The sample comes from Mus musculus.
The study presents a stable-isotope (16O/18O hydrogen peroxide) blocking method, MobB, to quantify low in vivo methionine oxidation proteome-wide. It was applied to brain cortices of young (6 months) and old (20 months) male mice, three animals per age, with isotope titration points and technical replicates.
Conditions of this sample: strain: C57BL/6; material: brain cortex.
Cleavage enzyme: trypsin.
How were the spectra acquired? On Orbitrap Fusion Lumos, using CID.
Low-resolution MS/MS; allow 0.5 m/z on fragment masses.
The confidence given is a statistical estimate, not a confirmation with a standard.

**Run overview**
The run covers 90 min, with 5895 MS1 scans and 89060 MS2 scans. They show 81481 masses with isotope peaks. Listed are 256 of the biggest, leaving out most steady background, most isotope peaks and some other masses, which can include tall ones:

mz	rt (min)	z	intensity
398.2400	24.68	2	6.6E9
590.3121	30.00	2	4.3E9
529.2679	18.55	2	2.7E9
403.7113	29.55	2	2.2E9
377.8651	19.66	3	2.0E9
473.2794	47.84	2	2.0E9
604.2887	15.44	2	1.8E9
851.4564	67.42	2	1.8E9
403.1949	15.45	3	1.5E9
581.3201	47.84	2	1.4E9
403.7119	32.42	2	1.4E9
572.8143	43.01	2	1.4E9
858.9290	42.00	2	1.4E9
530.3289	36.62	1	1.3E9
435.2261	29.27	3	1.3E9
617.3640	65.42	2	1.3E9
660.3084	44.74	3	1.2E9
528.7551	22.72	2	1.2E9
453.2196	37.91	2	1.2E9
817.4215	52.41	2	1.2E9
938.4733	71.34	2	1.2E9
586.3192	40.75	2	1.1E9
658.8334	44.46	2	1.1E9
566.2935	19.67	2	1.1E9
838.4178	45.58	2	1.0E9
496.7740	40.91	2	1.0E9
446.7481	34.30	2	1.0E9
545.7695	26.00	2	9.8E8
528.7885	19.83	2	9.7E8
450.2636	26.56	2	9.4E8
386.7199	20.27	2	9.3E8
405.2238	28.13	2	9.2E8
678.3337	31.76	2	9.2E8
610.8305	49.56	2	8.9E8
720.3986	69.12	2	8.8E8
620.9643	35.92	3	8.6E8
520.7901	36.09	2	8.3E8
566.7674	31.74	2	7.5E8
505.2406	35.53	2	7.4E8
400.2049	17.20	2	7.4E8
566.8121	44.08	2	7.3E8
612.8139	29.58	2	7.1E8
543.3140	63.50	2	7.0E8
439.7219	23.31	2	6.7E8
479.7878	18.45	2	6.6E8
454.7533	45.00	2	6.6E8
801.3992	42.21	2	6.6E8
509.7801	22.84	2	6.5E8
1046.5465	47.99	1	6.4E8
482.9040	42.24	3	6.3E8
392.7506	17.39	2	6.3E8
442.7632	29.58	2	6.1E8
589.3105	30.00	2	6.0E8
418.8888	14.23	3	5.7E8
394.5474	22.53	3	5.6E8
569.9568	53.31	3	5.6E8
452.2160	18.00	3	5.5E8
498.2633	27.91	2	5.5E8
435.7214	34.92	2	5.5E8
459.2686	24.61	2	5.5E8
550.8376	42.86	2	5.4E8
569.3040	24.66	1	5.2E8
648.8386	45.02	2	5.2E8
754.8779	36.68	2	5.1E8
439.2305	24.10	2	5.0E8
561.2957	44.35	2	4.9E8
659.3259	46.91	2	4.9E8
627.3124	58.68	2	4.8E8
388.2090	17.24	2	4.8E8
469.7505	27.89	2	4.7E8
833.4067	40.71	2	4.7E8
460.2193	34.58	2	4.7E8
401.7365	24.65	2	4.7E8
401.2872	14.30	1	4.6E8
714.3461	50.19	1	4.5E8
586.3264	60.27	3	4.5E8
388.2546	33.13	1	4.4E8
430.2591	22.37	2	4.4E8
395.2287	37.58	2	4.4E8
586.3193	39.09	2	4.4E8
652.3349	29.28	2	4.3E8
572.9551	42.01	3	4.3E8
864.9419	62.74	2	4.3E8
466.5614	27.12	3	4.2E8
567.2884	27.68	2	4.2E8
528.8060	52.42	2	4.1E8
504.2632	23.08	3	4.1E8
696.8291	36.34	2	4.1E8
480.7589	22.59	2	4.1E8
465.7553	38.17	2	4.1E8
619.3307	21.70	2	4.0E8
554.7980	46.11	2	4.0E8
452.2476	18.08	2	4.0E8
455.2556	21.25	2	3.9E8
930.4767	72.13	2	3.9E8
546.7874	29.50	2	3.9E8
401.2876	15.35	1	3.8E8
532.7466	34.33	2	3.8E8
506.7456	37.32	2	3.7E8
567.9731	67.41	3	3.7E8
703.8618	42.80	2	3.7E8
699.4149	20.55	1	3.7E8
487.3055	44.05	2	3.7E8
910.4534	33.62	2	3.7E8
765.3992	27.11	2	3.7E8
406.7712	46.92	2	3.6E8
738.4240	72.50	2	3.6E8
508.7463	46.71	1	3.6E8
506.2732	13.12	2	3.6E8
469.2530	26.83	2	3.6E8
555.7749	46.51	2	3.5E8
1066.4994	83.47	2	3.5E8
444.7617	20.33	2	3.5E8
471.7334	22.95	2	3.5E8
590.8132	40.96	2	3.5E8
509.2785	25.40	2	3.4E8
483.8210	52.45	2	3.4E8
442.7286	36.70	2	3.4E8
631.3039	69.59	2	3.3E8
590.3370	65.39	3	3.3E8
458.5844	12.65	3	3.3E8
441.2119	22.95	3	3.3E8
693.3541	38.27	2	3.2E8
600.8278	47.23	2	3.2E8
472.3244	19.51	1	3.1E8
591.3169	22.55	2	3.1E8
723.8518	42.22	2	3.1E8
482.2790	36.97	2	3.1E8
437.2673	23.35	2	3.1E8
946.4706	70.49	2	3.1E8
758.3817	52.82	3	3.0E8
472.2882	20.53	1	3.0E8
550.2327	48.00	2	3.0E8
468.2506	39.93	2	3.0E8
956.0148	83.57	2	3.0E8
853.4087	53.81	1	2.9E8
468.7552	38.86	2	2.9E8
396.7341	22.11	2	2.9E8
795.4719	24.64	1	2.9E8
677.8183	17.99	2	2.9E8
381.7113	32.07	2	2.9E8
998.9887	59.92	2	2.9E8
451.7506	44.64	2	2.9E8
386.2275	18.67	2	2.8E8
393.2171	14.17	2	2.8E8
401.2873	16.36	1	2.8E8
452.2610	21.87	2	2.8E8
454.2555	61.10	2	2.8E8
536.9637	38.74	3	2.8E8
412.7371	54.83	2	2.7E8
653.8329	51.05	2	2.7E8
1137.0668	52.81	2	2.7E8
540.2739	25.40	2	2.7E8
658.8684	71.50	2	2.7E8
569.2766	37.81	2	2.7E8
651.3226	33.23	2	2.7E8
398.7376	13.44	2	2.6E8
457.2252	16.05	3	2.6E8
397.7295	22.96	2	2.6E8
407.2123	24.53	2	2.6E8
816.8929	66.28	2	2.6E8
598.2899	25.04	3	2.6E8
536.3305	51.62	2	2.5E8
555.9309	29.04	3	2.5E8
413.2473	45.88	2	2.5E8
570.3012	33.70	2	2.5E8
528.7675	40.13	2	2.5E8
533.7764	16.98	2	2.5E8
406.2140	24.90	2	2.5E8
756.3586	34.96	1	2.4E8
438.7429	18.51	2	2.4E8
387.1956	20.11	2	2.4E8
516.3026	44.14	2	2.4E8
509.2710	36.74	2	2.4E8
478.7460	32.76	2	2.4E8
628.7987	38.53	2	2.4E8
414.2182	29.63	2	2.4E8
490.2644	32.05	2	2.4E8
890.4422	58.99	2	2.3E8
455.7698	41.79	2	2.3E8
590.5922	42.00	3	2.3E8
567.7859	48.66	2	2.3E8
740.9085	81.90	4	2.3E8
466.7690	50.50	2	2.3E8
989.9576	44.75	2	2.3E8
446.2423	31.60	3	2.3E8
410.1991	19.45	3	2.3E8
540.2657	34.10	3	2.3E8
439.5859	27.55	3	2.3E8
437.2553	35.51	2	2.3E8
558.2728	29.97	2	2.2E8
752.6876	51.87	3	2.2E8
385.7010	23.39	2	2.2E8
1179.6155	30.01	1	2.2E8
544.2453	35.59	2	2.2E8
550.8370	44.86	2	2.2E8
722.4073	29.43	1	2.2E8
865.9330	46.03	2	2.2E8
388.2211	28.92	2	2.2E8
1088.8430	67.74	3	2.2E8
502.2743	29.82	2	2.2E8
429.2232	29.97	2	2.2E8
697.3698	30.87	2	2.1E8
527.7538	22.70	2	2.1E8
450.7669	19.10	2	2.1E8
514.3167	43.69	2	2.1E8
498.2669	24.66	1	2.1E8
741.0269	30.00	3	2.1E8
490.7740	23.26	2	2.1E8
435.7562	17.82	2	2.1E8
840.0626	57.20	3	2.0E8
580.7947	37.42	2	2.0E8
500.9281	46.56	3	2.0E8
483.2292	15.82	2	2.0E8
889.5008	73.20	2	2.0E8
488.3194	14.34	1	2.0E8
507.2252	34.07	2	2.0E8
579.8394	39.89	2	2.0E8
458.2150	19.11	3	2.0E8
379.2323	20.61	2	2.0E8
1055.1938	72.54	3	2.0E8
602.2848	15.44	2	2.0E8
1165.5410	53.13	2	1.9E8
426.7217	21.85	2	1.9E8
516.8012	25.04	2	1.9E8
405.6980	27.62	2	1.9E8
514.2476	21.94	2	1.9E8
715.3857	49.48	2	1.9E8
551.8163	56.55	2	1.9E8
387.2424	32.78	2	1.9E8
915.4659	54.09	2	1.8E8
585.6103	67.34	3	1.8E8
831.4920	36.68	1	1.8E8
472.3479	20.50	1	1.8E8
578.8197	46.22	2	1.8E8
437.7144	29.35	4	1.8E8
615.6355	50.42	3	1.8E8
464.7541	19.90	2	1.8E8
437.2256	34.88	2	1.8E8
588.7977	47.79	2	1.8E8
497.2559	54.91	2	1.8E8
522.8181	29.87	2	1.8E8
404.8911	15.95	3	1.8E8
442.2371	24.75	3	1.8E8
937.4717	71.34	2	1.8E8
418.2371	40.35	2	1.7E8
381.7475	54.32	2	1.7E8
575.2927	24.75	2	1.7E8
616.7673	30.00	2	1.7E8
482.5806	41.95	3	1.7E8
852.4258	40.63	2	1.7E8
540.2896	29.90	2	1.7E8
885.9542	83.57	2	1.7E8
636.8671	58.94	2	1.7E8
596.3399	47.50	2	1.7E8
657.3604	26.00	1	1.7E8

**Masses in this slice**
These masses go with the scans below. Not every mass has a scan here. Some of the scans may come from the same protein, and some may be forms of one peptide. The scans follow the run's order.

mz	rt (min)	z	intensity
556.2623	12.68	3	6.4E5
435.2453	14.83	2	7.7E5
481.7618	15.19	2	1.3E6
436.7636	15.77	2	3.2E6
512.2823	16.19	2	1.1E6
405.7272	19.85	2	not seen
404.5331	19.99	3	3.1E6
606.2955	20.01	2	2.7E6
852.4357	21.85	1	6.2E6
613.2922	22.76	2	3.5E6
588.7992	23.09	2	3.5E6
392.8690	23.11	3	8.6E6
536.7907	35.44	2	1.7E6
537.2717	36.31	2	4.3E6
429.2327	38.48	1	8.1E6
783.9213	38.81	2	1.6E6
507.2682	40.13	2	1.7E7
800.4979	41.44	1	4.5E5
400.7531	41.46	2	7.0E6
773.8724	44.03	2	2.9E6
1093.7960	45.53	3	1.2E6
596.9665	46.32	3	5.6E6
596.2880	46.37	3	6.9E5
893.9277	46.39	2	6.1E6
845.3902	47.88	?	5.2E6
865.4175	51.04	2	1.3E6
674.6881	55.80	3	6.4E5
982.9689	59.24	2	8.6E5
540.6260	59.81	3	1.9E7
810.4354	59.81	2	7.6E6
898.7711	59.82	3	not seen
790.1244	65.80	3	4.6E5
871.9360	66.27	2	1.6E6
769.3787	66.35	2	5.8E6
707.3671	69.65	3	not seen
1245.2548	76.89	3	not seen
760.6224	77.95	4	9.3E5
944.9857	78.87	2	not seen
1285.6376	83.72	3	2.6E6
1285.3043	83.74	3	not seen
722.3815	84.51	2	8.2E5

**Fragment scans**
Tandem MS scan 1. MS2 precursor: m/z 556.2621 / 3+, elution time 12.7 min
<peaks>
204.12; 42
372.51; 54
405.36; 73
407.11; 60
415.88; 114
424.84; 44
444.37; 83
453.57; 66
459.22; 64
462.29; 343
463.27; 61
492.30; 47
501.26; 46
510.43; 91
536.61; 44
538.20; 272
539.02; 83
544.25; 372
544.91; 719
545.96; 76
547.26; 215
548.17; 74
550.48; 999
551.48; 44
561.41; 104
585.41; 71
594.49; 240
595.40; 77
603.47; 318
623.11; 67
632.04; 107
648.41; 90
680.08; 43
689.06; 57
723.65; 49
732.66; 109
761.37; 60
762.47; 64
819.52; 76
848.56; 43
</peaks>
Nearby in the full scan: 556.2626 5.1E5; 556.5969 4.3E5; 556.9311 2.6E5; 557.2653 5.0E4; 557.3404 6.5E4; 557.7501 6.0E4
Labelled peaks: y2 = 204.12; y5 = 405.36; y6 = 462.29; y7 = 561.41; y8 = 648.41; y9 = 762.47; y10 = 819.52; b4 = 459.22; b8 = 761.37; b9 = 848.56; b9^2 = 424.84; b11^2 = 510.43; b13^2 = 603.47; b14^2 = 632.04; b16^2 = 689.06; b17^2 = 732.66; b9-H2O^2 = 415.88; b12-H2O^2 = 544.91; b13-H2O^2 = 594.49; b10-H2O^2 or y6-H2O = 444.37; prec-H2O^3 = 550.48; y6 M+1 = 463.27
Rank 1: RTNSTGGSSGNSVGGGSGK (99%)
Protein: ELKS/Rab6-interacting/CAST family member 1 (Erc1, Q99MI1)

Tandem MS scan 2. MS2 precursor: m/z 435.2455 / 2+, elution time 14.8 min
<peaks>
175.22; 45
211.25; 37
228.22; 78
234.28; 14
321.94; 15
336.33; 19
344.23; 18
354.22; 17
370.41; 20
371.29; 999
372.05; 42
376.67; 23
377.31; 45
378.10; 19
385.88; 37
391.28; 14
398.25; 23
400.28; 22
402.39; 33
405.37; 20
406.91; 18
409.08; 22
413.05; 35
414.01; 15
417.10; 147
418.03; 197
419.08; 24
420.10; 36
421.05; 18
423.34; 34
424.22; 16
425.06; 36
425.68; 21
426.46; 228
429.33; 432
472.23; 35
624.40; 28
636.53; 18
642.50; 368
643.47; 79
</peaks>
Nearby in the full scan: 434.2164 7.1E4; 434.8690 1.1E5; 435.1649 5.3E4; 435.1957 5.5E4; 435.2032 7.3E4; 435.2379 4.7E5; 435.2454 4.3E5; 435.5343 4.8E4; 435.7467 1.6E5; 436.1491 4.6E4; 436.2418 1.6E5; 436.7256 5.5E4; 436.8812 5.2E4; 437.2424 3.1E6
Labelled peaks: y3 = 371.29; y4 = 472.23; y6 = 642.50; y7^2 = 385.88; b2 = 228.22; b4 = 398.25; y6-H2O = 624.40; b2-NH3 = 211.25; prec-H2O^2 = 426.46; y6 M+1 = 643.47
Rank 1: VQGLTHSK (98%)
Protein: Sodium/potassium-transporting ATPase subunit alpha-3 (Atp1a3, Q6PIC6)

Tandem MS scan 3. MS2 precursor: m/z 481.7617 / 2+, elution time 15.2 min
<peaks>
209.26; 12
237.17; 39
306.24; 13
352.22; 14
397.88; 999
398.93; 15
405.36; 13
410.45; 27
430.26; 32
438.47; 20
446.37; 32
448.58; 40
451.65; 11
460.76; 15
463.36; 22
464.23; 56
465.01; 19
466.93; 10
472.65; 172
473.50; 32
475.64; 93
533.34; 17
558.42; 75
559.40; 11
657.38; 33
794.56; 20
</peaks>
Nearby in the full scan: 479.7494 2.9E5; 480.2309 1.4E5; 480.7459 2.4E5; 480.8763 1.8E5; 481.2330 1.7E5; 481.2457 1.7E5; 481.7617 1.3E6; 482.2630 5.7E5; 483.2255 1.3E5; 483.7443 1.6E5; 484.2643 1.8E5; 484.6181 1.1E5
Labelled peaks: y4 = 430.26; y5 = 558.42; y6 = 657.38; y7 = 794.56; y7^2 = 397.88; y8^2 = 446.37; b3 = 306.24; b5 = 533.34; prec-H2O^2 = 472.65; y5 M+1 = 559.40
Rank 1: APHVQPSAR (99%)
Protein: Family with sequence similarity 8, member A1 (Fam8a1, Q3URQ4)

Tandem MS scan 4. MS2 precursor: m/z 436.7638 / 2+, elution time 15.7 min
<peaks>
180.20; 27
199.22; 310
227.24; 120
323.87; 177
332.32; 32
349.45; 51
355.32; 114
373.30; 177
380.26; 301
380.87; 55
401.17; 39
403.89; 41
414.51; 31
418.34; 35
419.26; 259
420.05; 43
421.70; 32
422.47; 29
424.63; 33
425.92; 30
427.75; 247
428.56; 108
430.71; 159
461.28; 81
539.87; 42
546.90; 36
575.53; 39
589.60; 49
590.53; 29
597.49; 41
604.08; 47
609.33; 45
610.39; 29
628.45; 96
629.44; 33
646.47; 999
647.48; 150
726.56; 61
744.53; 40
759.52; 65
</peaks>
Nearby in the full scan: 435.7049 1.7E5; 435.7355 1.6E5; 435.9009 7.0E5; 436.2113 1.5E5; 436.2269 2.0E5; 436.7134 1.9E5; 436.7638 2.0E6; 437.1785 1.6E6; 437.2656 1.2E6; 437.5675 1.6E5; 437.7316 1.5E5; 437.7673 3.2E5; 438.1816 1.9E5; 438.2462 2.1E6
Labelled peaks: y3 = 332.32; y4 = 461.28; y6 = 646.47; y6^2 = 323.87; y7 = 759.52; y7^2 = 380.26; b2 = 227.24; b7 = 726.56; y6-H2O = 628.45; a2 = 199.22; prec-H2O^2 = 427.75; y6 M+1 = 647.48
Rank 1: LLGKENAK (98%)
Protein: Mitochondrial import receptor subunit TOM70 (Tomm70, Q9CZW5)

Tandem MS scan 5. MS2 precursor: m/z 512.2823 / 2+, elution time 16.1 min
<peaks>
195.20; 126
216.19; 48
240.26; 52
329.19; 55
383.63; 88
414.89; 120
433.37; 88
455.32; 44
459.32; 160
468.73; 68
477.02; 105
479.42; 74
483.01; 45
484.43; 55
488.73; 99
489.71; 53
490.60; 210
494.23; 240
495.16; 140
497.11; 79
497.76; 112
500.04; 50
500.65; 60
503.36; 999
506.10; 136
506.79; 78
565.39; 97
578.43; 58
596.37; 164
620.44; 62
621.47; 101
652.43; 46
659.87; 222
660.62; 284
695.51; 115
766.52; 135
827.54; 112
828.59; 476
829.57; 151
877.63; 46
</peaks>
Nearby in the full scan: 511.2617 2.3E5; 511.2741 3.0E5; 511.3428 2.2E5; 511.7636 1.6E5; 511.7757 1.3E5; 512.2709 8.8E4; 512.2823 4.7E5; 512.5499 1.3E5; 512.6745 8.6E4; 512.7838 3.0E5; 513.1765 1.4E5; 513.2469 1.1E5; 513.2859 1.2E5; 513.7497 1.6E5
Labelled peaks: y4 = 459.32; y5 = 596.37; y6 = 695.51; y7 = 766.52; y8^2 = 433.37; y9^2 = 477.02; b4 = 329.19; b6 = 565.39; b7 = 652.43; b9 = 877.63; y5-H2O = 578.43; b3-H2O = 240.26; prec-H2O^2 = 503.36
Rank 1: ASVAVHSPQK (99%)
Protein: A-kinase anchor protein 10, mitochondrial (Akap10, O88845)

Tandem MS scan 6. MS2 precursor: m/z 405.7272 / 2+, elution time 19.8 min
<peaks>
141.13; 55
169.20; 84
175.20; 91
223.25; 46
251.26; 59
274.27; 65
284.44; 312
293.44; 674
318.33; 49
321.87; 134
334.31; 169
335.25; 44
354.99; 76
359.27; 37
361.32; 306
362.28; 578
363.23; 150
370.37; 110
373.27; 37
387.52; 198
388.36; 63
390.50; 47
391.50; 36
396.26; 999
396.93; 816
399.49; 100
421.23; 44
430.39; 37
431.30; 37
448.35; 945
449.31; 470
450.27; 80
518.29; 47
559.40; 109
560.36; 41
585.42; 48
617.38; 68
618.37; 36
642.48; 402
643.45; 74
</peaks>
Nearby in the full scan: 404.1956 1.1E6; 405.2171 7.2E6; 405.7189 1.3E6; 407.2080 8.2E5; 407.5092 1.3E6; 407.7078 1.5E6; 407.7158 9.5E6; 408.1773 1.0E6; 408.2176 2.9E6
Labelled peaks: y1 = 175.20; y3 = 361.32; y4 = 448.35; b3 = 363.23; y4-H2O = 430.39; prec-H2O^2 = 396.26
Rank 1: KYASSVR (65%); APPSVPSR (5%); none of these (30%)
The fragments do not clearly separate these candidates.
Protein: Polyadenylate-binding protein (Pabpc4, Q6PHQ9), if the peptide is right

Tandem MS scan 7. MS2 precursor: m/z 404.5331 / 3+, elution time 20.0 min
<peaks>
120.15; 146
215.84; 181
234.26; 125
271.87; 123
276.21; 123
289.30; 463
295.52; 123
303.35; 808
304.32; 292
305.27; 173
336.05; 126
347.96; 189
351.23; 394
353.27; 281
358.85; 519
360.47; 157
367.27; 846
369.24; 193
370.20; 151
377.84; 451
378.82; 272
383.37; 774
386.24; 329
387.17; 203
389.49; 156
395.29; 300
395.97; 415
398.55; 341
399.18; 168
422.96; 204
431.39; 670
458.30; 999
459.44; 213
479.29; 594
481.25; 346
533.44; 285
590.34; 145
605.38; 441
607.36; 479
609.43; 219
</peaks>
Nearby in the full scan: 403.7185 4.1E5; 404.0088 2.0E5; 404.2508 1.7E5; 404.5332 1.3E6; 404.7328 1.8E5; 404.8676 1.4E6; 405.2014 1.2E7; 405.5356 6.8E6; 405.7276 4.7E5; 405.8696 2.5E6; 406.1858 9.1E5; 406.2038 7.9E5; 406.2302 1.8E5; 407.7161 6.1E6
Labelled peaks: y3 = 351.23; y4 = 479.29; y5 = 607.36; y6^2 = 377.84; b4 = 458.30; b5 = 605.38; b5^2 = 303.35; b6^2 = 367.27; b7^2 = 431.39; b9^2 = 533.44; y2-H2O = 276.21; y5-NH3 = 590.34; prec-H2O^3 = 398.55; Imm-F = 120.15; b4 M+1 = 459.44
Rank 1: RN(+0.98)SVFQQGM(+15.99)K (95%)
Protein: Sodium/potassium-transporting ATPase subunit alpha-3 (Atp1a3, Q6PIC6) (or a close relative)

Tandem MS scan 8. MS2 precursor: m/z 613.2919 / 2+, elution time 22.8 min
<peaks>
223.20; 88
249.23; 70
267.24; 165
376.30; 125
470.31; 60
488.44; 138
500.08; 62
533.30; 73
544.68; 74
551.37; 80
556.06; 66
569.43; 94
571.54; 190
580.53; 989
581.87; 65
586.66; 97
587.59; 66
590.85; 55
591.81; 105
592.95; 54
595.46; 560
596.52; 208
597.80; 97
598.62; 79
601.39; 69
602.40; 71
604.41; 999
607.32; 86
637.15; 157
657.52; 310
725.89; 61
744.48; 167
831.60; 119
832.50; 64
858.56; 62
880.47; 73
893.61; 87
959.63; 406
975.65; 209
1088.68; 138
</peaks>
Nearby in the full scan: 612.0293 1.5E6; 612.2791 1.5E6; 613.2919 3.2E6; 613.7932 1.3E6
Labelled peaks: y3 = 376.30; y6 = 657.52; y7 = 744.48; y8 = 831.60; y10 = 975.65; y10^2 = 488.44; b6 = 569.43; b6-H2O = 551.37; a2 = 223.20; prec-H2O^2 = 604.41
Rank 1: SYGSSSPALSNR (80%); none of these (20%)
Protein: Gamma-aminobutyric acid type B receptor subunit 1 (Gabbr1, Q9WV18), if the peptide is right

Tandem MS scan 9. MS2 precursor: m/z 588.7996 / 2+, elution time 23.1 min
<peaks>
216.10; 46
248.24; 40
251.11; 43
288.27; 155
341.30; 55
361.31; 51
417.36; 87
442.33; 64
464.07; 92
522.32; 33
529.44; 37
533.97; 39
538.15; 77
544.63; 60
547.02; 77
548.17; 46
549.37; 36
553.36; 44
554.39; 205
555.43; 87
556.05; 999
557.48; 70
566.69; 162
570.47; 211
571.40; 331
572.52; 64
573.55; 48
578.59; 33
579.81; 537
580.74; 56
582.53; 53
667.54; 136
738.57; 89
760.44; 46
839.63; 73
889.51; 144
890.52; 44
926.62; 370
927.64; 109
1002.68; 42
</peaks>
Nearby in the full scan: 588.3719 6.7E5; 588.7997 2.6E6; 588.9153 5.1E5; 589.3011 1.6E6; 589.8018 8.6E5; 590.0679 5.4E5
Labelled peaks: y2 = 288.27; y3 = 417.36; y4 = 554.39; y5 = 667.54; y6 = 738.57; y7 = 839.63; y8 = 926.62; y8^2 = 464.07; y4 M+1 = 555.43; y8 M+1 = 927.64
Rank 1: TM(+15.99)STALHELR selected as M+2 (99%)
Protein: SLIT-ROBO Rho GTPase-activating protein 3 (Srgap3, Q812A2)

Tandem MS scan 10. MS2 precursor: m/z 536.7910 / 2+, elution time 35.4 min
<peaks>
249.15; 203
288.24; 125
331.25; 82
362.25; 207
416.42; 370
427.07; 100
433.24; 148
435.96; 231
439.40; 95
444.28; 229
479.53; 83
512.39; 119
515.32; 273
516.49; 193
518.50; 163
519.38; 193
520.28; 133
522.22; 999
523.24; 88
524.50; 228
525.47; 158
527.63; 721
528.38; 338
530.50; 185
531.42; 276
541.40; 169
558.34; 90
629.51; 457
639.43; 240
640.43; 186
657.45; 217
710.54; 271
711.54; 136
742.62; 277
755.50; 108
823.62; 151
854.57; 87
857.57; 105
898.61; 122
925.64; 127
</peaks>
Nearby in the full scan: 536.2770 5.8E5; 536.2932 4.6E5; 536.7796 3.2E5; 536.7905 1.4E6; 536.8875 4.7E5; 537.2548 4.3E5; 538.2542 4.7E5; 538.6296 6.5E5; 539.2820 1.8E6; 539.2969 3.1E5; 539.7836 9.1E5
Labelled peaks: y2 = 288.24; y3 = 416.42; y4 = 515.32; y5 = 629.51; y6 = 742.62; y7^2 = 435.96; y8^2 = 479.53; b3 = 331.25; b4 = 444.28; b5 = 558.34; b6 = 657.45; b8 = 898.61; b5-NH3 = 541.40; b6-H2O = 639.43; prec-H2O^2 = 527.63
Rank 1: DSQLNVQLR (99%)
Protein: DENN domain-containing protein 5B (Dennd5b, A2RSQ0)

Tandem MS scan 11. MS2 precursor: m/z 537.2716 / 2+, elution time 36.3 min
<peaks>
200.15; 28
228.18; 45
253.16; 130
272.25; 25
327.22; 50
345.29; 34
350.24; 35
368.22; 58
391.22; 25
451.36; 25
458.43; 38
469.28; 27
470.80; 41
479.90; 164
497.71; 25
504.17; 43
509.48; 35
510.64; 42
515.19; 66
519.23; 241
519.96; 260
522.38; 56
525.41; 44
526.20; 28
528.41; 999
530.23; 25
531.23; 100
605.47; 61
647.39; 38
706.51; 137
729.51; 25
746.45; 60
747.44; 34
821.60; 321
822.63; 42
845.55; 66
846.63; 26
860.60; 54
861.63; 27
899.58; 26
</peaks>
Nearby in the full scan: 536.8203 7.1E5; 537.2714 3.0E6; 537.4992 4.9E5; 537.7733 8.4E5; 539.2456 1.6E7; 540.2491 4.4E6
Labelled peaks: y3 = 345.29; y4 = 458.43; y5 = 605.47; y6 = 706.51; y7 = 821.60; y8^2 = 479.90; b2 = 253.16; b3 = 368.22; b4 = 469.28; b6 = 729.51; b8 = 899.58; y3-H2O = 327.22; b3-H2O = 350.24; b4-H2O = 451.36; prec-H2O^2 = 528.41; y7 M+1 = 822.63
Rank 1: DHDTFLAVR (99%)
Protein: Vesicular integral-membrane protein VIP36 (Lman2, Q9DBH5)

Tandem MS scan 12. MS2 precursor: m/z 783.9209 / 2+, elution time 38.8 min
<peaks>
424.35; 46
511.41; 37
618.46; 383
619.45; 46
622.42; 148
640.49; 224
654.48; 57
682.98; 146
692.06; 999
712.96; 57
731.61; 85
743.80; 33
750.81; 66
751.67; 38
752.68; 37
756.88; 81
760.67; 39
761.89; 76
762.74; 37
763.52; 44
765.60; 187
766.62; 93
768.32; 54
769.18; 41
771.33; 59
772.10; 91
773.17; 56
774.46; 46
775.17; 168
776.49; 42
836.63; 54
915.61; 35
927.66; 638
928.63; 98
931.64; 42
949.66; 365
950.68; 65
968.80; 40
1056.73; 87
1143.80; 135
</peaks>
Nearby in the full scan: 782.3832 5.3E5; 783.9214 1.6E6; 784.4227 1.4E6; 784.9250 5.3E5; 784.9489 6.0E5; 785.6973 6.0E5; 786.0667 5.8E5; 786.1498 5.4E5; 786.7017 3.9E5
Labelled peaks: y6 = 618.46; y7 = 731.61; y9 = 927.66; y10 = 1056.73; y11 = 1143.80; y14^2 = 692.06; b5 = 424.35; b6 = 511.41; b7 = 640.49; b9 = 836.63; b10 = 949.66; y14-H2O^2 = 682.98; b7-H2O = 622.42; b10-H2O = 931.64; prec-H2O^2 = 775.17; y6 M+1 = 619.45; y9 M+1 = 928.63; b10 M+1 = 950.68
Rank 1: ALPAASEPVIPSSAEK (90%)
Protein: Reticulon-4 (Rtn4, Q99P72)

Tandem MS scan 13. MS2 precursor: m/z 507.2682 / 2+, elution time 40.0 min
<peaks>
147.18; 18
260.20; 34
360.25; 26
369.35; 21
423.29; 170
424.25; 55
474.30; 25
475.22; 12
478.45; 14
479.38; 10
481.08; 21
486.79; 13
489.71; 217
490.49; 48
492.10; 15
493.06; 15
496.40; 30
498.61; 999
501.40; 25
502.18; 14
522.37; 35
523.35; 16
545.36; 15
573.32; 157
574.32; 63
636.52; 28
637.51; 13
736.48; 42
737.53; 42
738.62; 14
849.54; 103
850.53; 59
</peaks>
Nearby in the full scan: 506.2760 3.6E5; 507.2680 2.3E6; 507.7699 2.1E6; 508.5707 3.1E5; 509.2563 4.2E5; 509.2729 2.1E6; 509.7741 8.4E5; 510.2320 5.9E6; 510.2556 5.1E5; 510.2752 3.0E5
Labelled peaks: y1 = 147.18; y2 = 260.20; y3 = 423.29; y4 = 522.37; y5 = 636.52; y6^2 = 369.35; b4-H2O = 474.30; b5-H2O = 573.32; b6-H2O = 736.48; b7-H2O = 849.54; prec-H2O^2 = 498.61; y3 M+1 = 424.25; y4 M+1 = 523.35; y5 M+1 = 637.51
Rank 1: EFTNVYIK (99%)
Protein: Polyadenylate-binding protein (Pabpc4, Q6PHQ9)

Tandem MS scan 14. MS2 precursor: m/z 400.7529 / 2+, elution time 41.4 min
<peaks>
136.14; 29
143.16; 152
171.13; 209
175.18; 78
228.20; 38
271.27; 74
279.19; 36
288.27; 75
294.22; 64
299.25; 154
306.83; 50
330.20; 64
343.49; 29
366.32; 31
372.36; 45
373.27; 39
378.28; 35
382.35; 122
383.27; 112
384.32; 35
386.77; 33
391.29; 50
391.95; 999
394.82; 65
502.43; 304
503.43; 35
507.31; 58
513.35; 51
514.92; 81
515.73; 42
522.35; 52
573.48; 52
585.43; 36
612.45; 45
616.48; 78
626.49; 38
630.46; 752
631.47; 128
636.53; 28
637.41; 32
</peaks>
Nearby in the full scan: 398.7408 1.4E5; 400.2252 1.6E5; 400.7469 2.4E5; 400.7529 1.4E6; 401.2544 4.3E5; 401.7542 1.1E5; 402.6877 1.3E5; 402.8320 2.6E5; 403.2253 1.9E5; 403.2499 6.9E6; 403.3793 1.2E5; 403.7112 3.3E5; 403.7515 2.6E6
Labelled peaks: y1 = 175.18; y2 = 288.27; y4 = 502.43; y5 = 573.48; y6 = 630.46; b2 = 171.13; b3 = 228.20; b4 = 299.25; b6 = 513.35; b7 = 626.49; y6-H2O = 612.45; b5-H2O = 382.35; a2 = 143.16; prec-H2O^2 = 391.95; y4 M+1 = 503.43; y6 M+1 = 631.47
Rank 1: GLGATLLR (90%)
Protein: Mitochondrial glutamate carrier 1 (Slc25a22, Q9D6M3) (or a close relative)

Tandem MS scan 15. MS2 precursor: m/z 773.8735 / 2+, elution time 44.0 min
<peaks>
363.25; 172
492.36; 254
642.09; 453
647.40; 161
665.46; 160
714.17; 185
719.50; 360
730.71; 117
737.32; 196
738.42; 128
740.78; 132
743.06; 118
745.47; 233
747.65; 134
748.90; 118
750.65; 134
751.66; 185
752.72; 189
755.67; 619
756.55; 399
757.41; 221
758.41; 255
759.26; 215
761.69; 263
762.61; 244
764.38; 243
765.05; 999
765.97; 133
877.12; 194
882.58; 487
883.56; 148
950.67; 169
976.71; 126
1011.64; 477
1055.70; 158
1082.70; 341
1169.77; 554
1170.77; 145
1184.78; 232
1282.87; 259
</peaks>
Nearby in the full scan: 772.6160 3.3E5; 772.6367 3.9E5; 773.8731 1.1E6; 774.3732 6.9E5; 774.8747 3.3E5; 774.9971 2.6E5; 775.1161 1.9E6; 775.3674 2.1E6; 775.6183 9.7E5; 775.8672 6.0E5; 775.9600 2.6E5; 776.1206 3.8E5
Labelled peaks: y3 = 363.25; y4 = 492.36; y6 = 719.50; y7 = 882.58; y8 = 1011.64; y9 = 1082.70; y10 = 1169.77; y11 = 1282.87; y11^2 = 642.09; b6 = 665.46; b9 = 1055.70; b10 = 1184.78; b6-H2O = 647.40; prec-H2O^2 = 765.05; y7 M+1 = 883.56; y10 M+1 = 1170.77
Rank 1: TYLSAEYNLETSR (99%)
Protein: SLIT-ROBO Rho GTPase-activating protein 3 (Srgap3, Q812A2) (or a close relative)

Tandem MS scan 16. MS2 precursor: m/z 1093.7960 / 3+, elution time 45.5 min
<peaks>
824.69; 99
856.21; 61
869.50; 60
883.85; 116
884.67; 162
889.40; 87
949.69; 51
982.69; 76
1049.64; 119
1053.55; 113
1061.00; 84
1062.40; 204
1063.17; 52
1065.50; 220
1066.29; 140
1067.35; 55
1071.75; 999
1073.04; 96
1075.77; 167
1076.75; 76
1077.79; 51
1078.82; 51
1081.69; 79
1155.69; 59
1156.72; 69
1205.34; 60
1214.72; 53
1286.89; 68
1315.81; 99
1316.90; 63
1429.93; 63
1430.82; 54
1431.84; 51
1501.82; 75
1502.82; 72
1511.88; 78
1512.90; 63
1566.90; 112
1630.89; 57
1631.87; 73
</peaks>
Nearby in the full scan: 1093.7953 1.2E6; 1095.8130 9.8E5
Labelled peaks: y8 = 869.50; y12 = 1315.81; y14 = 1501.82; y16^2 = 884.67; y19^2 = 1062.40; y12 M+1 = 1316.90; y14 M+1 = 1502.82
Rank 1: MTVAHM(+15.99)WFDNQIHEADTTEDQSGTSFDK + a sodium ion in place of a proton (+21.982 Da) (site open) (20%); M(+15.99)TVAHMWFDNQIHEADTTEDQSGTSFDK with a sodium ion in place of a proton (+21.982 Da); the site is not settled (20%); none of these (60%)
Too few site-determining ions to place the modification firmly.
Protein: Sodium/potassium-transporting ATPase subunit alpha-3 (Atp1a3, Q6PIC6), if the peptide is right

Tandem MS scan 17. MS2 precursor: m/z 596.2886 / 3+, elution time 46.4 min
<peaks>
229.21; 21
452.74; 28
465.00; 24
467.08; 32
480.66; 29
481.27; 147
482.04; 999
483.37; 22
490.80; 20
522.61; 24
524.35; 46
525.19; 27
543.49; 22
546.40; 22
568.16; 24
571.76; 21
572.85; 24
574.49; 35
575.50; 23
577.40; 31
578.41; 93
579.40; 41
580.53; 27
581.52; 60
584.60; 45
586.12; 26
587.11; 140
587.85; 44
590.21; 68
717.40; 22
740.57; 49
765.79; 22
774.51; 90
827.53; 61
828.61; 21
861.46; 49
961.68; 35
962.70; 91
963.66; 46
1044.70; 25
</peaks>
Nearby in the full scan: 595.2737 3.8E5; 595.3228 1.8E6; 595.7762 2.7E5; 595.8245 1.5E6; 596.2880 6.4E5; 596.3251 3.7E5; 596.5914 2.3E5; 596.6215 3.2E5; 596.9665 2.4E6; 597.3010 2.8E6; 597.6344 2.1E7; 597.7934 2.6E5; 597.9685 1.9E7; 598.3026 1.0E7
Labelled peaks: y5 = 577.40; y6 = 740.57; y7 = 827.53; y10^2 = 586.12; b8 = 861.46; b10^2 = 524.35; y7 M+1 = 828.61
Rank 1: VGAQNFEDVSYESTLK (90%)
Protein: Thimet oligopeptidase (Thop1, Q8C1A5)

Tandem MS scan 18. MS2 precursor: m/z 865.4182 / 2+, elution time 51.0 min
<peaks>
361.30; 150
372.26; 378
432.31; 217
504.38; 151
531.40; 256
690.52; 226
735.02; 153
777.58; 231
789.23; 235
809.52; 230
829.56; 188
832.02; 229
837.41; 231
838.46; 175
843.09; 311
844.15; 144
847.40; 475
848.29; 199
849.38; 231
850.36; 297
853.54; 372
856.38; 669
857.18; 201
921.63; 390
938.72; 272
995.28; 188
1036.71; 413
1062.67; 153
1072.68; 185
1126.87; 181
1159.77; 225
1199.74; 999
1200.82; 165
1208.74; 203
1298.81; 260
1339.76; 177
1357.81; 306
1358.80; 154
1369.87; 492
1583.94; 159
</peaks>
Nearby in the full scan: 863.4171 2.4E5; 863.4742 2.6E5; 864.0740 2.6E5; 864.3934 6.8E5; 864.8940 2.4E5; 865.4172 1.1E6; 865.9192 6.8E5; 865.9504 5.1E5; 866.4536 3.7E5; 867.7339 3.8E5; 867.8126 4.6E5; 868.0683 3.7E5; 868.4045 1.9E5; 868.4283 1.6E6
Labelled peaks: y4 = 504.38; y6 = 690.52; y7 = 777.58; y9 = 921.63; y10 = 1036.71; y11 = 1199.74; y12 = 1298.81; y13 = 1369.87; y14^2 = 735.02; b3 = 361.30; b4 = 432.31; b5 = 531.40; b7 = 809.52; b15 = 1583.94; b12-H2O = 1208.74; prec-H2O^2 = 856.38; y11 M+1 = 1200.82
Rank 1: NFVAVYDGSSSVEDLK (99%)
Protein: Neuropilin and tolloid-like protein 1 (Neto1, Q8R4I7)

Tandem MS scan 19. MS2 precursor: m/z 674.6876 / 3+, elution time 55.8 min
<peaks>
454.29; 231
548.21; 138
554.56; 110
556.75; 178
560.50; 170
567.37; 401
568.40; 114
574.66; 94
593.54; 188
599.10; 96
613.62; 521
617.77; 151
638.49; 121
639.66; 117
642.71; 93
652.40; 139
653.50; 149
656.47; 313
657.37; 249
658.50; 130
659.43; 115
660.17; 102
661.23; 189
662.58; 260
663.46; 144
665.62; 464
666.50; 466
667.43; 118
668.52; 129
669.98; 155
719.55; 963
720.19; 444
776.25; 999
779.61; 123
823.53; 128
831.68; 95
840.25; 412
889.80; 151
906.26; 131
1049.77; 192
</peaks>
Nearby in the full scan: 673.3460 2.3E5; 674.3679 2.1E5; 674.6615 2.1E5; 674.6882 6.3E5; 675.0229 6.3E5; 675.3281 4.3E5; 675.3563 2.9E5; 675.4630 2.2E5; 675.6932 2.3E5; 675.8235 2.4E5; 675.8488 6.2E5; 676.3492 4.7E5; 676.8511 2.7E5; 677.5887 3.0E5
Labelled peaks: y10^2 = 556.75; y11^2 = 613.62; y12^2 = 669.98; y13^2 = 719.55; y14^2 = 776.25; y15^2 = 840.25; y15^3 = 560.50; y16^2 = 889.80; y16^3 = 593.54; y6-NH3 = 652.40; b5-H2O = 567.37; b5-H2O M+1 = 568.40
Rank 1: EDVQLVLLQADELHQGSK (90%)
Protein: Regulator of microtubule dynamics protein 3 (Rmdn3, Q3UJU9)

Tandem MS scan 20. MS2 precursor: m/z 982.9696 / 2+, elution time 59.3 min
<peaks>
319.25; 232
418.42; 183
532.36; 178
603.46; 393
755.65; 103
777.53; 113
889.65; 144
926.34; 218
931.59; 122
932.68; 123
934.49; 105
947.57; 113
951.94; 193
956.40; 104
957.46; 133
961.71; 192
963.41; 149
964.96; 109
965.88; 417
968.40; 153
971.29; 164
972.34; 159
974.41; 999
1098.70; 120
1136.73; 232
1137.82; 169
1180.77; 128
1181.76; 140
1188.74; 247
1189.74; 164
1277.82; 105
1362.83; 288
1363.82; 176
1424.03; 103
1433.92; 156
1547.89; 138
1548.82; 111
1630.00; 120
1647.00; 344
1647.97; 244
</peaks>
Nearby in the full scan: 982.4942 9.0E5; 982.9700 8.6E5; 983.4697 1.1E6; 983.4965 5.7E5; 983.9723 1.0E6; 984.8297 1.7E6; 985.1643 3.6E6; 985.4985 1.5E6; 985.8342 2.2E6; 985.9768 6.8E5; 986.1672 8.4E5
Labelled peaks: y3 = 319.25; y4 = 418.42; y5 = 532.36; y6 = 603.46; y11 = 1188.74; y17^2 = 926.34; b7 = 777.53; b9 = 961.71; b10 = 1098.70; b12 = 1362.83; b13 = 1433.92; b14 = 1547.89; b15 = 1647.00; b15-NH3 = 1630.00; prec-H2O^2 = 974.41; y11 M+1 = 1189.74; b12 M+1 = 1363.82; b14 M+1 = 1548.82; b15 M+1 = 1647.97
Rank 1: NPTFM[+15.9949]GLALHC[+47.9847]IANVGSR (35%); none of these (65%)
Protein: AP-2 complex subunit alpha-2 (Ap2a2, P17427), if the peptide is right

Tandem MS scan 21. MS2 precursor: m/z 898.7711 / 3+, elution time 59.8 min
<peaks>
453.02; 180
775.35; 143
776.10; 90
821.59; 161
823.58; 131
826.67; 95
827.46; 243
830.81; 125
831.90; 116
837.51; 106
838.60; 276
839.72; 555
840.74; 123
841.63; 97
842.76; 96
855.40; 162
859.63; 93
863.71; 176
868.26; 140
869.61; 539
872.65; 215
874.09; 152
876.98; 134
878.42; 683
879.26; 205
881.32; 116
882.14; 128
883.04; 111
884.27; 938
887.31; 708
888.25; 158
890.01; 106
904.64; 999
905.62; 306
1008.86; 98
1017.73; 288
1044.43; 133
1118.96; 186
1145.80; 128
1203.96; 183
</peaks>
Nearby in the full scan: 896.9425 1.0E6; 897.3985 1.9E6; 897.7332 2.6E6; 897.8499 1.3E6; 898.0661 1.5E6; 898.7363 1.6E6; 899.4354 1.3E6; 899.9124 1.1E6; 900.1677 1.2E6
Labelled peaks: y13^2 = 775.35; y17^2 = 1017.73
Rank 1: LTVMTDLEDKN[+0.9840]EWKNCIDITGVR (10%); SDLEM[+15.9949]QYETLQEELMALKKNHK (10%); LTVMTDLEDKNEWKN[+0.9840]CIDITGVR (5%); none of these (75%)
Protein: Vesicular integral-membrane protein VIP36 (Lman2, Q9DBH5), if the peptide is right

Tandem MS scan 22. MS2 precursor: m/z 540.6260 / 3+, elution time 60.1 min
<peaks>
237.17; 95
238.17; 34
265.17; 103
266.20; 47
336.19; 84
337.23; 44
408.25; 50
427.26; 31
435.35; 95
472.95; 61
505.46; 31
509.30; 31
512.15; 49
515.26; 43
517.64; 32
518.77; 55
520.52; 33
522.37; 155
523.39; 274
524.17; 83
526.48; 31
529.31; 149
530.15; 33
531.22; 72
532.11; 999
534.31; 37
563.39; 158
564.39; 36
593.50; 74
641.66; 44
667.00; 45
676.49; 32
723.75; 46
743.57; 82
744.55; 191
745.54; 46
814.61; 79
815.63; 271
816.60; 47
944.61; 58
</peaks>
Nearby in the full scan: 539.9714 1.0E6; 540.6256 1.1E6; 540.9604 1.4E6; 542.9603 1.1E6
Labelled peaks: y3 = 435.35; y4 = 563.39; y5 = 676.49; y8^2 = 532.11; b7 = 815.63; b7^2 = 408.25; b8 = 944.61; b8^2 = 472.95; b9^2 = 529.31; b10^2 = 593.50; b11^2 = 667.00; b12^2 = 723.75; y8-H2O^2 = 523.39; b4-NH3 = 427.26; y4 M+1 = 564.39; b7 M+1 = 816.60
Rank 1: KVESLEEEIQFLR (99%)
Protein: Glial fibrillary acidic protein (Gfap, P03995)

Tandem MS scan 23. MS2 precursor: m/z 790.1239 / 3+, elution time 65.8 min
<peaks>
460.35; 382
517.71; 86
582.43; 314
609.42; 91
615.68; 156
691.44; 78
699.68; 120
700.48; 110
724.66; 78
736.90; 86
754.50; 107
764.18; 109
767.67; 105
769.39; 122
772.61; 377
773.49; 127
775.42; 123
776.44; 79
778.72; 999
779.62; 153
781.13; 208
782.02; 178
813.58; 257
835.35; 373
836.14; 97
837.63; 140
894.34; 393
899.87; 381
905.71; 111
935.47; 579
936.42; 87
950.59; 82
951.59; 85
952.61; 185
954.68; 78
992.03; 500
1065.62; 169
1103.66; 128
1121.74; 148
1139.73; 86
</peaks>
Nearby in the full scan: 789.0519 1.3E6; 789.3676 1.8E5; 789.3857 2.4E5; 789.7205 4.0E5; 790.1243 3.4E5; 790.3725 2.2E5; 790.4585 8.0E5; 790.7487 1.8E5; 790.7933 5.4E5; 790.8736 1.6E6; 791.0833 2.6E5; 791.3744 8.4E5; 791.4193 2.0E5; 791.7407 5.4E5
Labelled peaks: y5 = 582.43; y8 = 905.71; y9^2 = 517.71; y11^2 = 615.68; y14^2 = 778.72; y15^2 = 835.35; y16^2 = 899.87; y17^2 = 935.47; y18^2 = 992.03; b8 = 813.58; b11 = 1139.73; b15^2 = 781.13; b16^2 = 837.63; b17^2 = 894.34; b11-H2O = 1121.74
Rank 1: DASILAEIPTQPVKPLIPPVNR (99%)
Protein: Neuropilin and tolloid-like protein 1 (Neto1, Q8R4I7)

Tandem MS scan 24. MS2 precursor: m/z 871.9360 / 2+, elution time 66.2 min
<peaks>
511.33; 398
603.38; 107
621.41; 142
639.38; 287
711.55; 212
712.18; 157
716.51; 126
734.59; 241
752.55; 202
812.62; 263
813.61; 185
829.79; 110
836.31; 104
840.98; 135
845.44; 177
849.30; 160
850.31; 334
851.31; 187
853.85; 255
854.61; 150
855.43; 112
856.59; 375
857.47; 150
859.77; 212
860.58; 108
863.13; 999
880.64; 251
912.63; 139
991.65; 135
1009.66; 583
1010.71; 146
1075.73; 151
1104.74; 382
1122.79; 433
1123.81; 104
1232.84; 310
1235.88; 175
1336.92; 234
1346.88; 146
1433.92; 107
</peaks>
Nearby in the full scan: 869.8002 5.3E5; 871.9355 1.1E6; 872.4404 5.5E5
Labelled peaks: y5 = 511.33; y6 = 639.38; y7 = 752.55; y8 = 880.64; y9 = 1009.66; y10 = 1122.79; y11 = 1235.88; y12 = 1336.92; y6-H2O = 621.41; y7-H2O = 734.59; y9-H2O = 991.65; y9 M+1 = 1010.71; y10 M+1 = 1123.81
Rank 1: M(+15.99)AWTLIEQLQGGSYK selected as M+2 (99%)
Protein: Gamma-aminobutyric acid type B receptor subunit 1 (Gabbr1, Q9WV18)

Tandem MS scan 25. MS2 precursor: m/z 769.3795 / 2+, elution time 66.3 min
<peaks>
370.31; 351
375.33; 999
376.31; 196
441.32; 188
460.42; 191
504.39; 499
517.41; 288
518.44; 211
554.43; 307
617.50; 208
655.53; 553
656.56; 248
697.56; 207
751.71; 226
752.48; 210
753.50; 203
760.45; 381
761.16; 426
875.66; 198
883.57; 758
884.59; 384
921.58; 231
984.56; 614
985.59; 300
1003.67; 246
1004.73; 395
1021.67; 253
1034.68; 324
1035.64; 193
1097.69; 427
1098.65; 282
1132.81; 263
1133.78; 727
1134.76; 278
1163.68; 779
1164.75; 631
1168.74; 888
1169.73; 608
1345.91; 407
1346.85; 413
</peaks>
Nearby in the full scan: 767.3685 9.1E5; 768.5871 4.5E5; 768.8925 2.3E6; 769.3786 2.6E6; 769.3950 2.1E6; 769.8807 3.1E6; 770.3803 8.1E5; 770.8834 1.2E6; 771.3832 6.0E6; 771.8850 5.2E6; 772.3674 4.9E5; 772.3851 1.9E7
Labelled peaks: y3 = 375.33; y4 = 504.39; y5 = 617.50; y7 = 883.57; y8 = 984.56; y9 = 1097.69; y10 = 1168.74; b3 = 370.31; b4 = 441.32; b5 = 554.43; b6 = 655.53; b8 = 921.58; b9 = 1034.68; b10 = 1163.68; prec-H2O^2 = 760.45; y3 M+1 = 376.31; b6 M+1 = 656.56; y7 M+1 = 884.59; y8 M+1 = 985.59; b9 M+1 = 1035.64; y9 M+1 = 1098.65; b10 M+1 = 1164.75; y10 M+1 = 1169.73
Rank 1: QLQALTC[+47.9847]DLESLR (40%); none of these (60%)
Protein: Glial fibrillary acidic protein (Gfap, P03995), if the peptide is right

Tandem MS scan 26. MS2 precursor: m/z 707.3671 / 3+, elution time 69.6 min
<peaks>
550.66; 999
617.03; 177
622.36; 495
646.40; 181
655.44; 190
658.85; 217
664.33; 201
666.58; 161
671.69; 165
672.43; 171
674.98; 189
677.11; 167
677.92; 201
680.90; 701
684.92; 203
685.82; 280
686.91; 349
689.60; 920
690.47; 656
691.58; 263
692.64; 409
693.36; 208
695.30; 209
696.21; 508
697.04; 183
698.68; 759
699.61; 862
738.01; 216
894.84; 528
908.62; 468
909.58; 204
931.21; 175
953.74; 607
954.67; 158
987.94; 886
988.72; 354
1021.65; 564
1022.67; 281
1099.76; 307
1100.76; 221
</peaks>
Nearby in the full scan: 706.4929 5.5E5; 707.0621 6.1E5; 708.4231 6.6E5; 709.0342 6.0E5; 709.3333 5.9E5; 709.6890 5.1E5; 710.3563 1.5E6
Labelled peaks: y5 = 646.40; y9 = 1099.76; y9^2 = 550.66; y11^2 = 671.69; b9 = 908.62; b10 = 1021.65; b14^2 = 738.01; b17^2 = 894.84; b18^2 = 987.94; b9 M+1 = 909.58; b10 M+1 = 1022.67; y9 M+1 = 1100.76
Rank 1: VPVEEPAGELPLNEIEAWK (90%)
Protein: 5'-3' exonuclease PLD3 (Pld3, O35405)

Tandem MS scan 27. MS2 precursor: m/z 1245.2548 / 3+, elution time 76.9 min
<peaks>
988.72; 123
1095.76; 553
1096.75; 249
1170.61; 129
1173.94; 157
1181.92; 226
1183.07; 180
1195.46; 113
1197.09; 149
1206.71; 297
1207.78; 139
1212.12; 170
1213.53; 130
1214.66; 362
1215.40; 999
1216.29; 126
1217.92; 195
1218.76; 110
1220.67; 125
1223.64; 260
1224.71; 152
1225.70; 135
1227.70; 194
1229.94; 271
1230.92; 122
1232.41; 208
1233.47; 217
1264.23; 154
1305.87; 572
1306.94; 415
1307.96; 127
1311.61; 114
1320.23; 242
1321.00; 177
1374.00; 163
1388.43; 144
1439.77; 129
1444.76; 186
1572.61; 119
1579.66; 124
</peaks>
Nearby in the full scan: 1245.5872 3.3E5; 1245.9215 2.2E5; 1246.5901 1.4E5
Labelled peaks: no assignments
Rank 1: no reliable match

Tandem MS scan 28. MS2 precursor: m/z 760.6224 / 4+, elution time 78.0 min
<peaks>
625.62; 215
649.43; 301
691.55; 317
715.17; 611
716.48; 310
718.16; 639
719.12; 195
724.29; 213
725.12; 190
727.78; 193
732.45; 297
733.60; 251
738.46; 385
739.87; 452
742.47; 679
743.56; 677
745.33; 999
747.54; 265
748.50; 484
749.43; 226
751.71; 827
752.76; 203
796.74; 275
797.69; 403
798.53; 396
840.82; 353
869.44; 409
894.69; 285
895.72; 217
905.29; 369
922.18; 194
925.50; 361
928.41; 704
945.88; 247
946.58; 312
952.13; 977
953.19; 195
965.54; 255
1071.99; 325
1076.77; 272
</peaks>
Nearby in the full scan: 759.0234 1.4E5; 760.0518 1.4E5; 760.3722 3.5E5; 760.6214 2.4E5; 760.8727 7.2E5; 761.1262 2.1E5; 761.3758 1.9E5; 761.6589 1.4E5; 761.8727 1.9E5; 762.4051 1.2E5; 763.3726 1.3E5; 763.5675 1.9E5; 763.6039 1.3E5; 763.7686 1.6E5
Labelled peaks: no assignments
Rank 1: no confident match

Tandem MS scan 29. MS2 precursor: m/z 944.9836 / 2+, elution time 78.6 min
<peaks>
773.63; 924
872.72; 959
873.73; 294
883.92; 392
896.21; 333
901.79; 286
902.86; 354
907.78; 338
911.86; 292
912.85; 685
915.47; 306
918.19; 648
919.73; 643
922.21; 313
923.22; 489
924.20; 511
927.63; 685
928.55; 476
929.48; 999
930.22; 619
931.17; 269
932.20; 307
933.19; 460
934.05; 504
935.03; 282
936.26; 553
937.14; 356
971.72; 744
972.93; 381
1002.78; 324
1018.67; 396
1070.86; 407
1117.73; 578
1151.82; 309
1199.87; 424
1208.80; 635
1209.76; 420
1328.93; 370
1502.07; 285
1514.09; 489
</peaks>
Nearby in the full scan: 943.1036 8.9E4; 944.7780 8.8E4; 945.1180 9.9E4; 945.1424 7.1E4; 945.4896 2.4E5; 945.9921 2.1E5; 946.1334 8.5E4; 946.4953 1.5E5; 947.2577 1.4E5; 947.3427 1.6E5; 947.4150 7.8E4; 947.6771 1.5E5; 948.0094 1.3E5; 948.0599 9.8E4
Labelled peaks: y7 = 773.63; y8 = 872.72; y9 = 971.72; y10 = 1070.86; y11 = 1199.87; y12 = 1328.93; prec-H2O^2 = 936.26; y8 M+1 = 873.73
Rank 1: M(+15.99)QVN(+0.98)AEEVVVGDLVEIK (40%); M(+15.99)Q(+0.98)VNAEEVVVGDLVEIK (35%); none of these (25%)
Too few site-determining ions to place the modification firmly.
Protein: Sodium/potassium-transporting ATPase subunit alpha-3 (Atp1a3, Q6PIC6), if the peptide is right

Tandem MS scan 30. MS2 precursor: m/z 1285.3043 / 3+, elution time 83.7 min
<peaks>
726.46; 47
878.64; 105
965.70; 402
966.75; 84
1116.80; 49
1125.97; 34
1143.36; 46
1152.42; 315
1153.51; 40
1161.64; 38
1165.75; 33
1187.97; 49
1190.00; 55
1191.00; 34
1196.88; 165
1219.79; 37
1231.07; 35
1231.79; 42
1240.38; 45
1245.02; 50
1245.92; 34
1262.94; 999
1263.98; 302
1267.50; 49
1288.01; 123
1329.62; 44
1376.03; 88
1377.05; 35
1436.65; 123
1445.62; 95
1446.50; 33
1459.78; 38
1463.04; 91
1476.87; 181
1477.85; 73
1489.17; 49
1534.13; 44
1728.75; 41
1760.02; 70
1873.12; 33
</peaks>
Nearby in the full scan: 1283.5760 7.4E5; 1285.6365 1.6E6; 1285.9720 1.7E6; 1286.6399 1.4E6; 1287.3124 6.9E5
Labelled peaks: y8 = 878.64; y9 = 965.70; y11 = 1165.75; y12 = 1262.94; y13 = 1376.03; y14 = 1463.04; y15 = 1534.13; y23^2 = 1190.00; b7 = 726.46; b13 = 1329.62; b14 = 1476.87; b17 = 1760.02; b18 = 1873.12; b21^2 = 1125.97; b23^2 = 1196.88; b24^2 = 1240.38; b28^2 = 1445.62; b29^2 = 1489.17; b14-NH3 = 1459.78; b21-H2O^2 = 1116.80; b22-H2O^2 = 1152.42; b23-H2O^2 = 1187.97; b25-H2O^2 = 1288.01; b28-H2O^2 = 1436.65; b34-H2O^2 = 1728.75; y9 M+1 = 966.75; y12 M+1 = 1263.98; y13 M+1 = 1377.05; b14 M+1 = 1477.85
Rank 1: EQPGNTVSSGQEDFPSVLFETAASLPSLSPLSTVSFK (90%)
Protein: Reticulon-4 (Rtn4, Q99P72)

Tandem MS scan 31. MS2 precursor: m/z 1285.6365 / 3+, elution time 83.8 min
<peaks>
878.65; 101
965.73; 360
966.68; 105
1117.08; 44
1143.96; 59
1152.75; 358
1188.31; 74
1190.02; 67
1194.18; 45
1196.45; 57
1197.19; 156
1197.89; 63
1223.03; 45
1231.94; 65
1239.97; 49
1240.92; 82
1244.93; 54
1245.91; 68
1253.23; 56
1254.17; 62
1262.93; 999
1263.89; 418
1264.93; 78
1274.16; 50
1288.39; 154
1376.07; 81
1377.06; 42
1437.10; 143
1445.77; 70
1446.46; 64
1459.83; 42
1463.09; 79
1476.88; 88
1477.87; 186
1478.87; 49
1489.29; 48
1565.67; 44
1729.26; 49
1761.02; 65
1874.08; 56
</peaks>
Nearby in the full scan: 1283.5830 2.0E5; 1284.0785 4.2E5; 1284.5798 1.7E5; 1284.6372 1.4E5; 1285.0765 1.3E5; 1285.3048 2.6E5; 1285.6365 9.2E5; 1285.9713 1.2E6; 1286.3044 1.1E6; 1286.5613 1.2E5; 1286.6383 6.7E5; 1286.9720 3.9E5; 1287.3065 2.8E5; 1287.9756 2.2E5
Labelled peaks: y8 = 878.65; y9 = 965.73; y12 = 1262.93; y13 = 1376.07; y14 = 1463.09; y23^2 = 1190.02; b14 = 1477.87; b17 = 1761.02; b18 = 1874.08; b23^2 = 1197.19; b24^2 = 1240.92; y12-H2O = 1244.93; y12-NH3 = 1245.91; b14-H2O = 1459.83; b22-H2O^2 = 1152.75; b23-H2O^2 = 1188.31; b24-H2O^2 = 1231.94; b25-H2O^2 = 1288.39; b28-H2O^2 = 1437.10; b34-H2O^2 = 1729.26; y9 M+1 = 966.68; y12 M+1 = 1263.89; y13 M+1 = 1377.06; b14 M+1 = 1478.87
Rank 1: EQPGN(+0.98)TVSSGQEDFPSVLFETAASLPSLSPLSTVSFK (25%); EQPGNTVSSGQEDFPSVLFETAASLPSLSPLSTVSFK selected as M+1 (20%); EQPGNTVSSGQ(+0.98)EDFPSVLFETAASLPSLSPLSTVSFK (5%); EQ(+0.98)PGNTVSSGQEDFPSVLFETAASLPSLSPLSTVSFK (5%); none of these (45%)
Protein: Reticulon-4 (Rtn4, Q99P72), if the peptide is right

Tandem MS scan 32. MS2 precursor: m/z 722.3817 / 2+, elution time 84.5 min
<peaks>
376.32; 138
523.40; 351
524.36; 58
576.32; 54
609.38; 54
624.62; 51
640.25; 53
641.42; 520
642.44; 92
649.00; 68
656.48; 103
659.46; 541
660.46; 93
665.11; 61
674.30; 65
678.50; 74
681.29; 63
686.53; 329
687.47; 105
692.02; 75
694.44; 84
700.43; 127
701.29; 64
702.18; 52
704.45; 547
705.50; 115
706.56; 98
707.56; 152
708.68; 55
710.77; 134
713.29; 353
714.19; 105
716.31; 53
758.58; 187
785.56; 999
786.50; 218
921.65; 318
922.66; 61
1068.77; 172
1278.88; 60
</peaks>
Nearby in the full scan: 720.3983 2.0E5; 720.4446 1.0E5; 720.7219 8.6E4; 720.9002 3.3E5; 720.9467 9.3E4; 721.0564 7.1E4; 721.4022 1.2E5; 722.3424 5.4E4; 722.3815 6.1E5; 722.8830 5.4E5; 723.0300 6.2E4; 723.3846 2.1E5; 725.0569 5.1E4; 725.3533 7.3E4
Labelled peaks: y3 = 376.32; y4 = 523.40; y5 = 686.53; y6 = 785.56; b6 = 659.46; b7 = 758.58; b8 = 921.65; b9 = 1068.77; b11 = 1278.88; b6-H2O = 641.42; prec-H2O^2 = 713.29; y4 M+1 = 524.36; b6-H2O M+1 = 642.44; b6 M+1 = 660.46; y5 M+1 = 687.47; y6 M+1 = 786.50; b8 M+1 = 922.66
Rank 1: DVPFSIVYFPLF (85%); none of these (15%)
Protein: Mitochondrial glutamate carrier 1 (Slc25a22, Q9D6M3)

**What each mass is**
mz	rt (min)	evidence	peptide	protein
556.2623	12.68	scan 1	RTNSTGGSSGNSVGGGSGK	Erc1
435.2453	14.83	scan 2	VQGLTHSK	Atp1a3
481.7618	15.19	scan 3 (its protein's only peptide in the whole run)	APHVQPSAR	Fam8a1 (rests on one peptide)
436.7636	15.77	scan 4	LLGKENAK	Tomm70
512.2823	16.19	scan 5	ASVAVHSPQK	Akap10
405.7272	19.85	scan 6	KYASSVR (uncertain)	Pabpc4, if the peptide is right
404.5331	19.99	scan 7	RN(+0.98)SVFQQGM(+15.99)K	Atp1a3 (or a close relative)
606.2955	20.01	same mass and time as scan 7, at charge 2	RN(+0.98)SVFQQGM(+15.99)K	Atp1a3 (or a close relative)
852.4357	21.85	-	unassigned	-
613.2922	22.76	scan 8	SYGSSSPALSNR (uncertain)	Gabbr1, if the peptide is right
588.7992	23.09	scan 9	TM(+15.99)STALHELR selected as M+2	Srgap3
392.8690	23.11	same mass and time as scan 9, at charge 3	TM(+15.99)STALHELR selected as M+2	Srgap3
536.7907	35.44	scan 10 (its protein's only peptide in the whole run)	DSQLNVQLR	Dennd5b (rests on one peptide)
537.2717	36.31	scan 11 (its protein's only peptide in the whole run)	DHDTFLAVR	Lman2 (rests on one peptide)
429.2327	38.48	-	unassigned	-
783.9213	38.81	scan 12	ALPAASEPVIPSSAEK	Rtn4
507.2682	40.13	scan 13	EFTNVYIK	Pabpc4
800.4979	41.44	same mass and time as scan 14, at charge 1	GLGATLLR	Slc25a22 (or a close relative)
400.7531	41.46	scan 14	GLGATLLR	Slc25a22 (or a close relative)
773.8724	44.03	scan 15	TYLSAEYNLETSR	Srgap3 (or a close relative)
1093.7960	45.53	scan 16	MTVAHM(+15.99)WFDNQIHEADTTEDQSGTSFDK with a sodium ion in place of a proton (+21.982 Da) (unlocalised) (only a guess)	Atp1a3, if the peptide is right
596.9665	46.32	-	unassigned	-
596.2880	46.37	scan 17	VGAQNFEDVSYESTLK	Thop1
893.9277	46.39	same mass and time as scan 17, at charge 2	VGAQNFEDVSYESTLK	Thop1
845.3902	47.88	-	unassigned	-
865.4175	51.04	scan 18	NFVAVYDGSSSVEDLK	Neto1
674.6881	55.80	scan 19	EDVQLVLLQADELHQGSK	Rmdn3
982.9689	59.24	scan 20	NPTFM[+15.9949]GLALHC[+47.9847]IANVGSR (only a guess)	Ap2a2, if the peptide is right
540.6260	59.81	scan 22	KVESLEEEIQFLR	Gfap
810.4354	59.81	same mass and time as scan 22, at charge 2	KVESLEEEIQFLR	Gfap
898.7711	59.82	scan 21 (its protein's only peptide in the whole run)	LTVMTDLEDKN[+0.9840]EWKNCIDITGVR (only a guess)	Lman2, if the peptide is right (rests on one peptide)
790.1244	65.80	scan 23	DASILAEIPTQPVKPLIPPVNR	Neto1
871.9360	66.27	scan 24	M(+15.99)AWTLIEQLQGGSYK selected as M+2	Gabbr1
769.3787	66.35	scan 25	QLQALTC[+47.9847]DLESLR (only a guess)	Gfap, if the peptide is right
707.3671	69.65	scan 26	VPVEEPAGELPLNEIEAWK	Pld3
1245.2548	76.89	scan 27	unassigned	-
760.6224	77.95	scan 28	unassigned	-
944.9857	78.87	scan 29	M(+15.99)QVN(+0.98)AEEVVVGDLVEIK (only a guess)	Atp1a3, if the peptide is right
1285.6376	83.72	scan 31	EQPGN(+0.98)TVSSGQEDFPSVLFETAASLPSLSPLSTVSFK (only a guess)	Rtn4, if the peptide is right
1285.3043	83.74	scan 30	EQPGNTVSSGQEDFPSVLFETAASLPSLSPLSTVSFK	Rtn4
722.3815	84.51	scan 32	DVPFSIVYFPLF	Slc25a22

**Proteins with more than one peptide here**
- Scans 2 and 7: 2 peptides of Sodium/potassium-transporting ATPase subunit alpha-3 (Atp1a3, Q6PIC6). These scans cover residues 50-57 and 931-940 of its 1013 residues. 1 of the peptides could also come from a close relative. Scans 16 and 29 may belong here too.
- Scans 9 and 15: 2 peptides of SLIT-ROBO Rho GTPase-activating protein 3 (Srgap3, Q812A2). These scans cover residues 283-295 and 967-976 of its 1099 residues. 1 of the peptides could also come from a close relative.
- Scans 12 and 30: 2 peptides of Reticulon-4 (Rtn4, Q99P72). These scans cover residues 174-189 and 195-231 of its 1162 residues. Scan 31 may belong here too.
- Scans 14 and 32: 2 peptides of Mitochondrial glutamate carrier 1 (Slc25a22, Q9D6M3). These scans cover residues 189-208 of its 323 residues. 1 of the peptides could also come from a close relative.
- Scans 18 and 23: 2 peptides of Neuropilin and tolloid-like protein 1 (Neto1, Q8R4I7). These scans cover residues 232-247 and 451-472 of its 533 residues.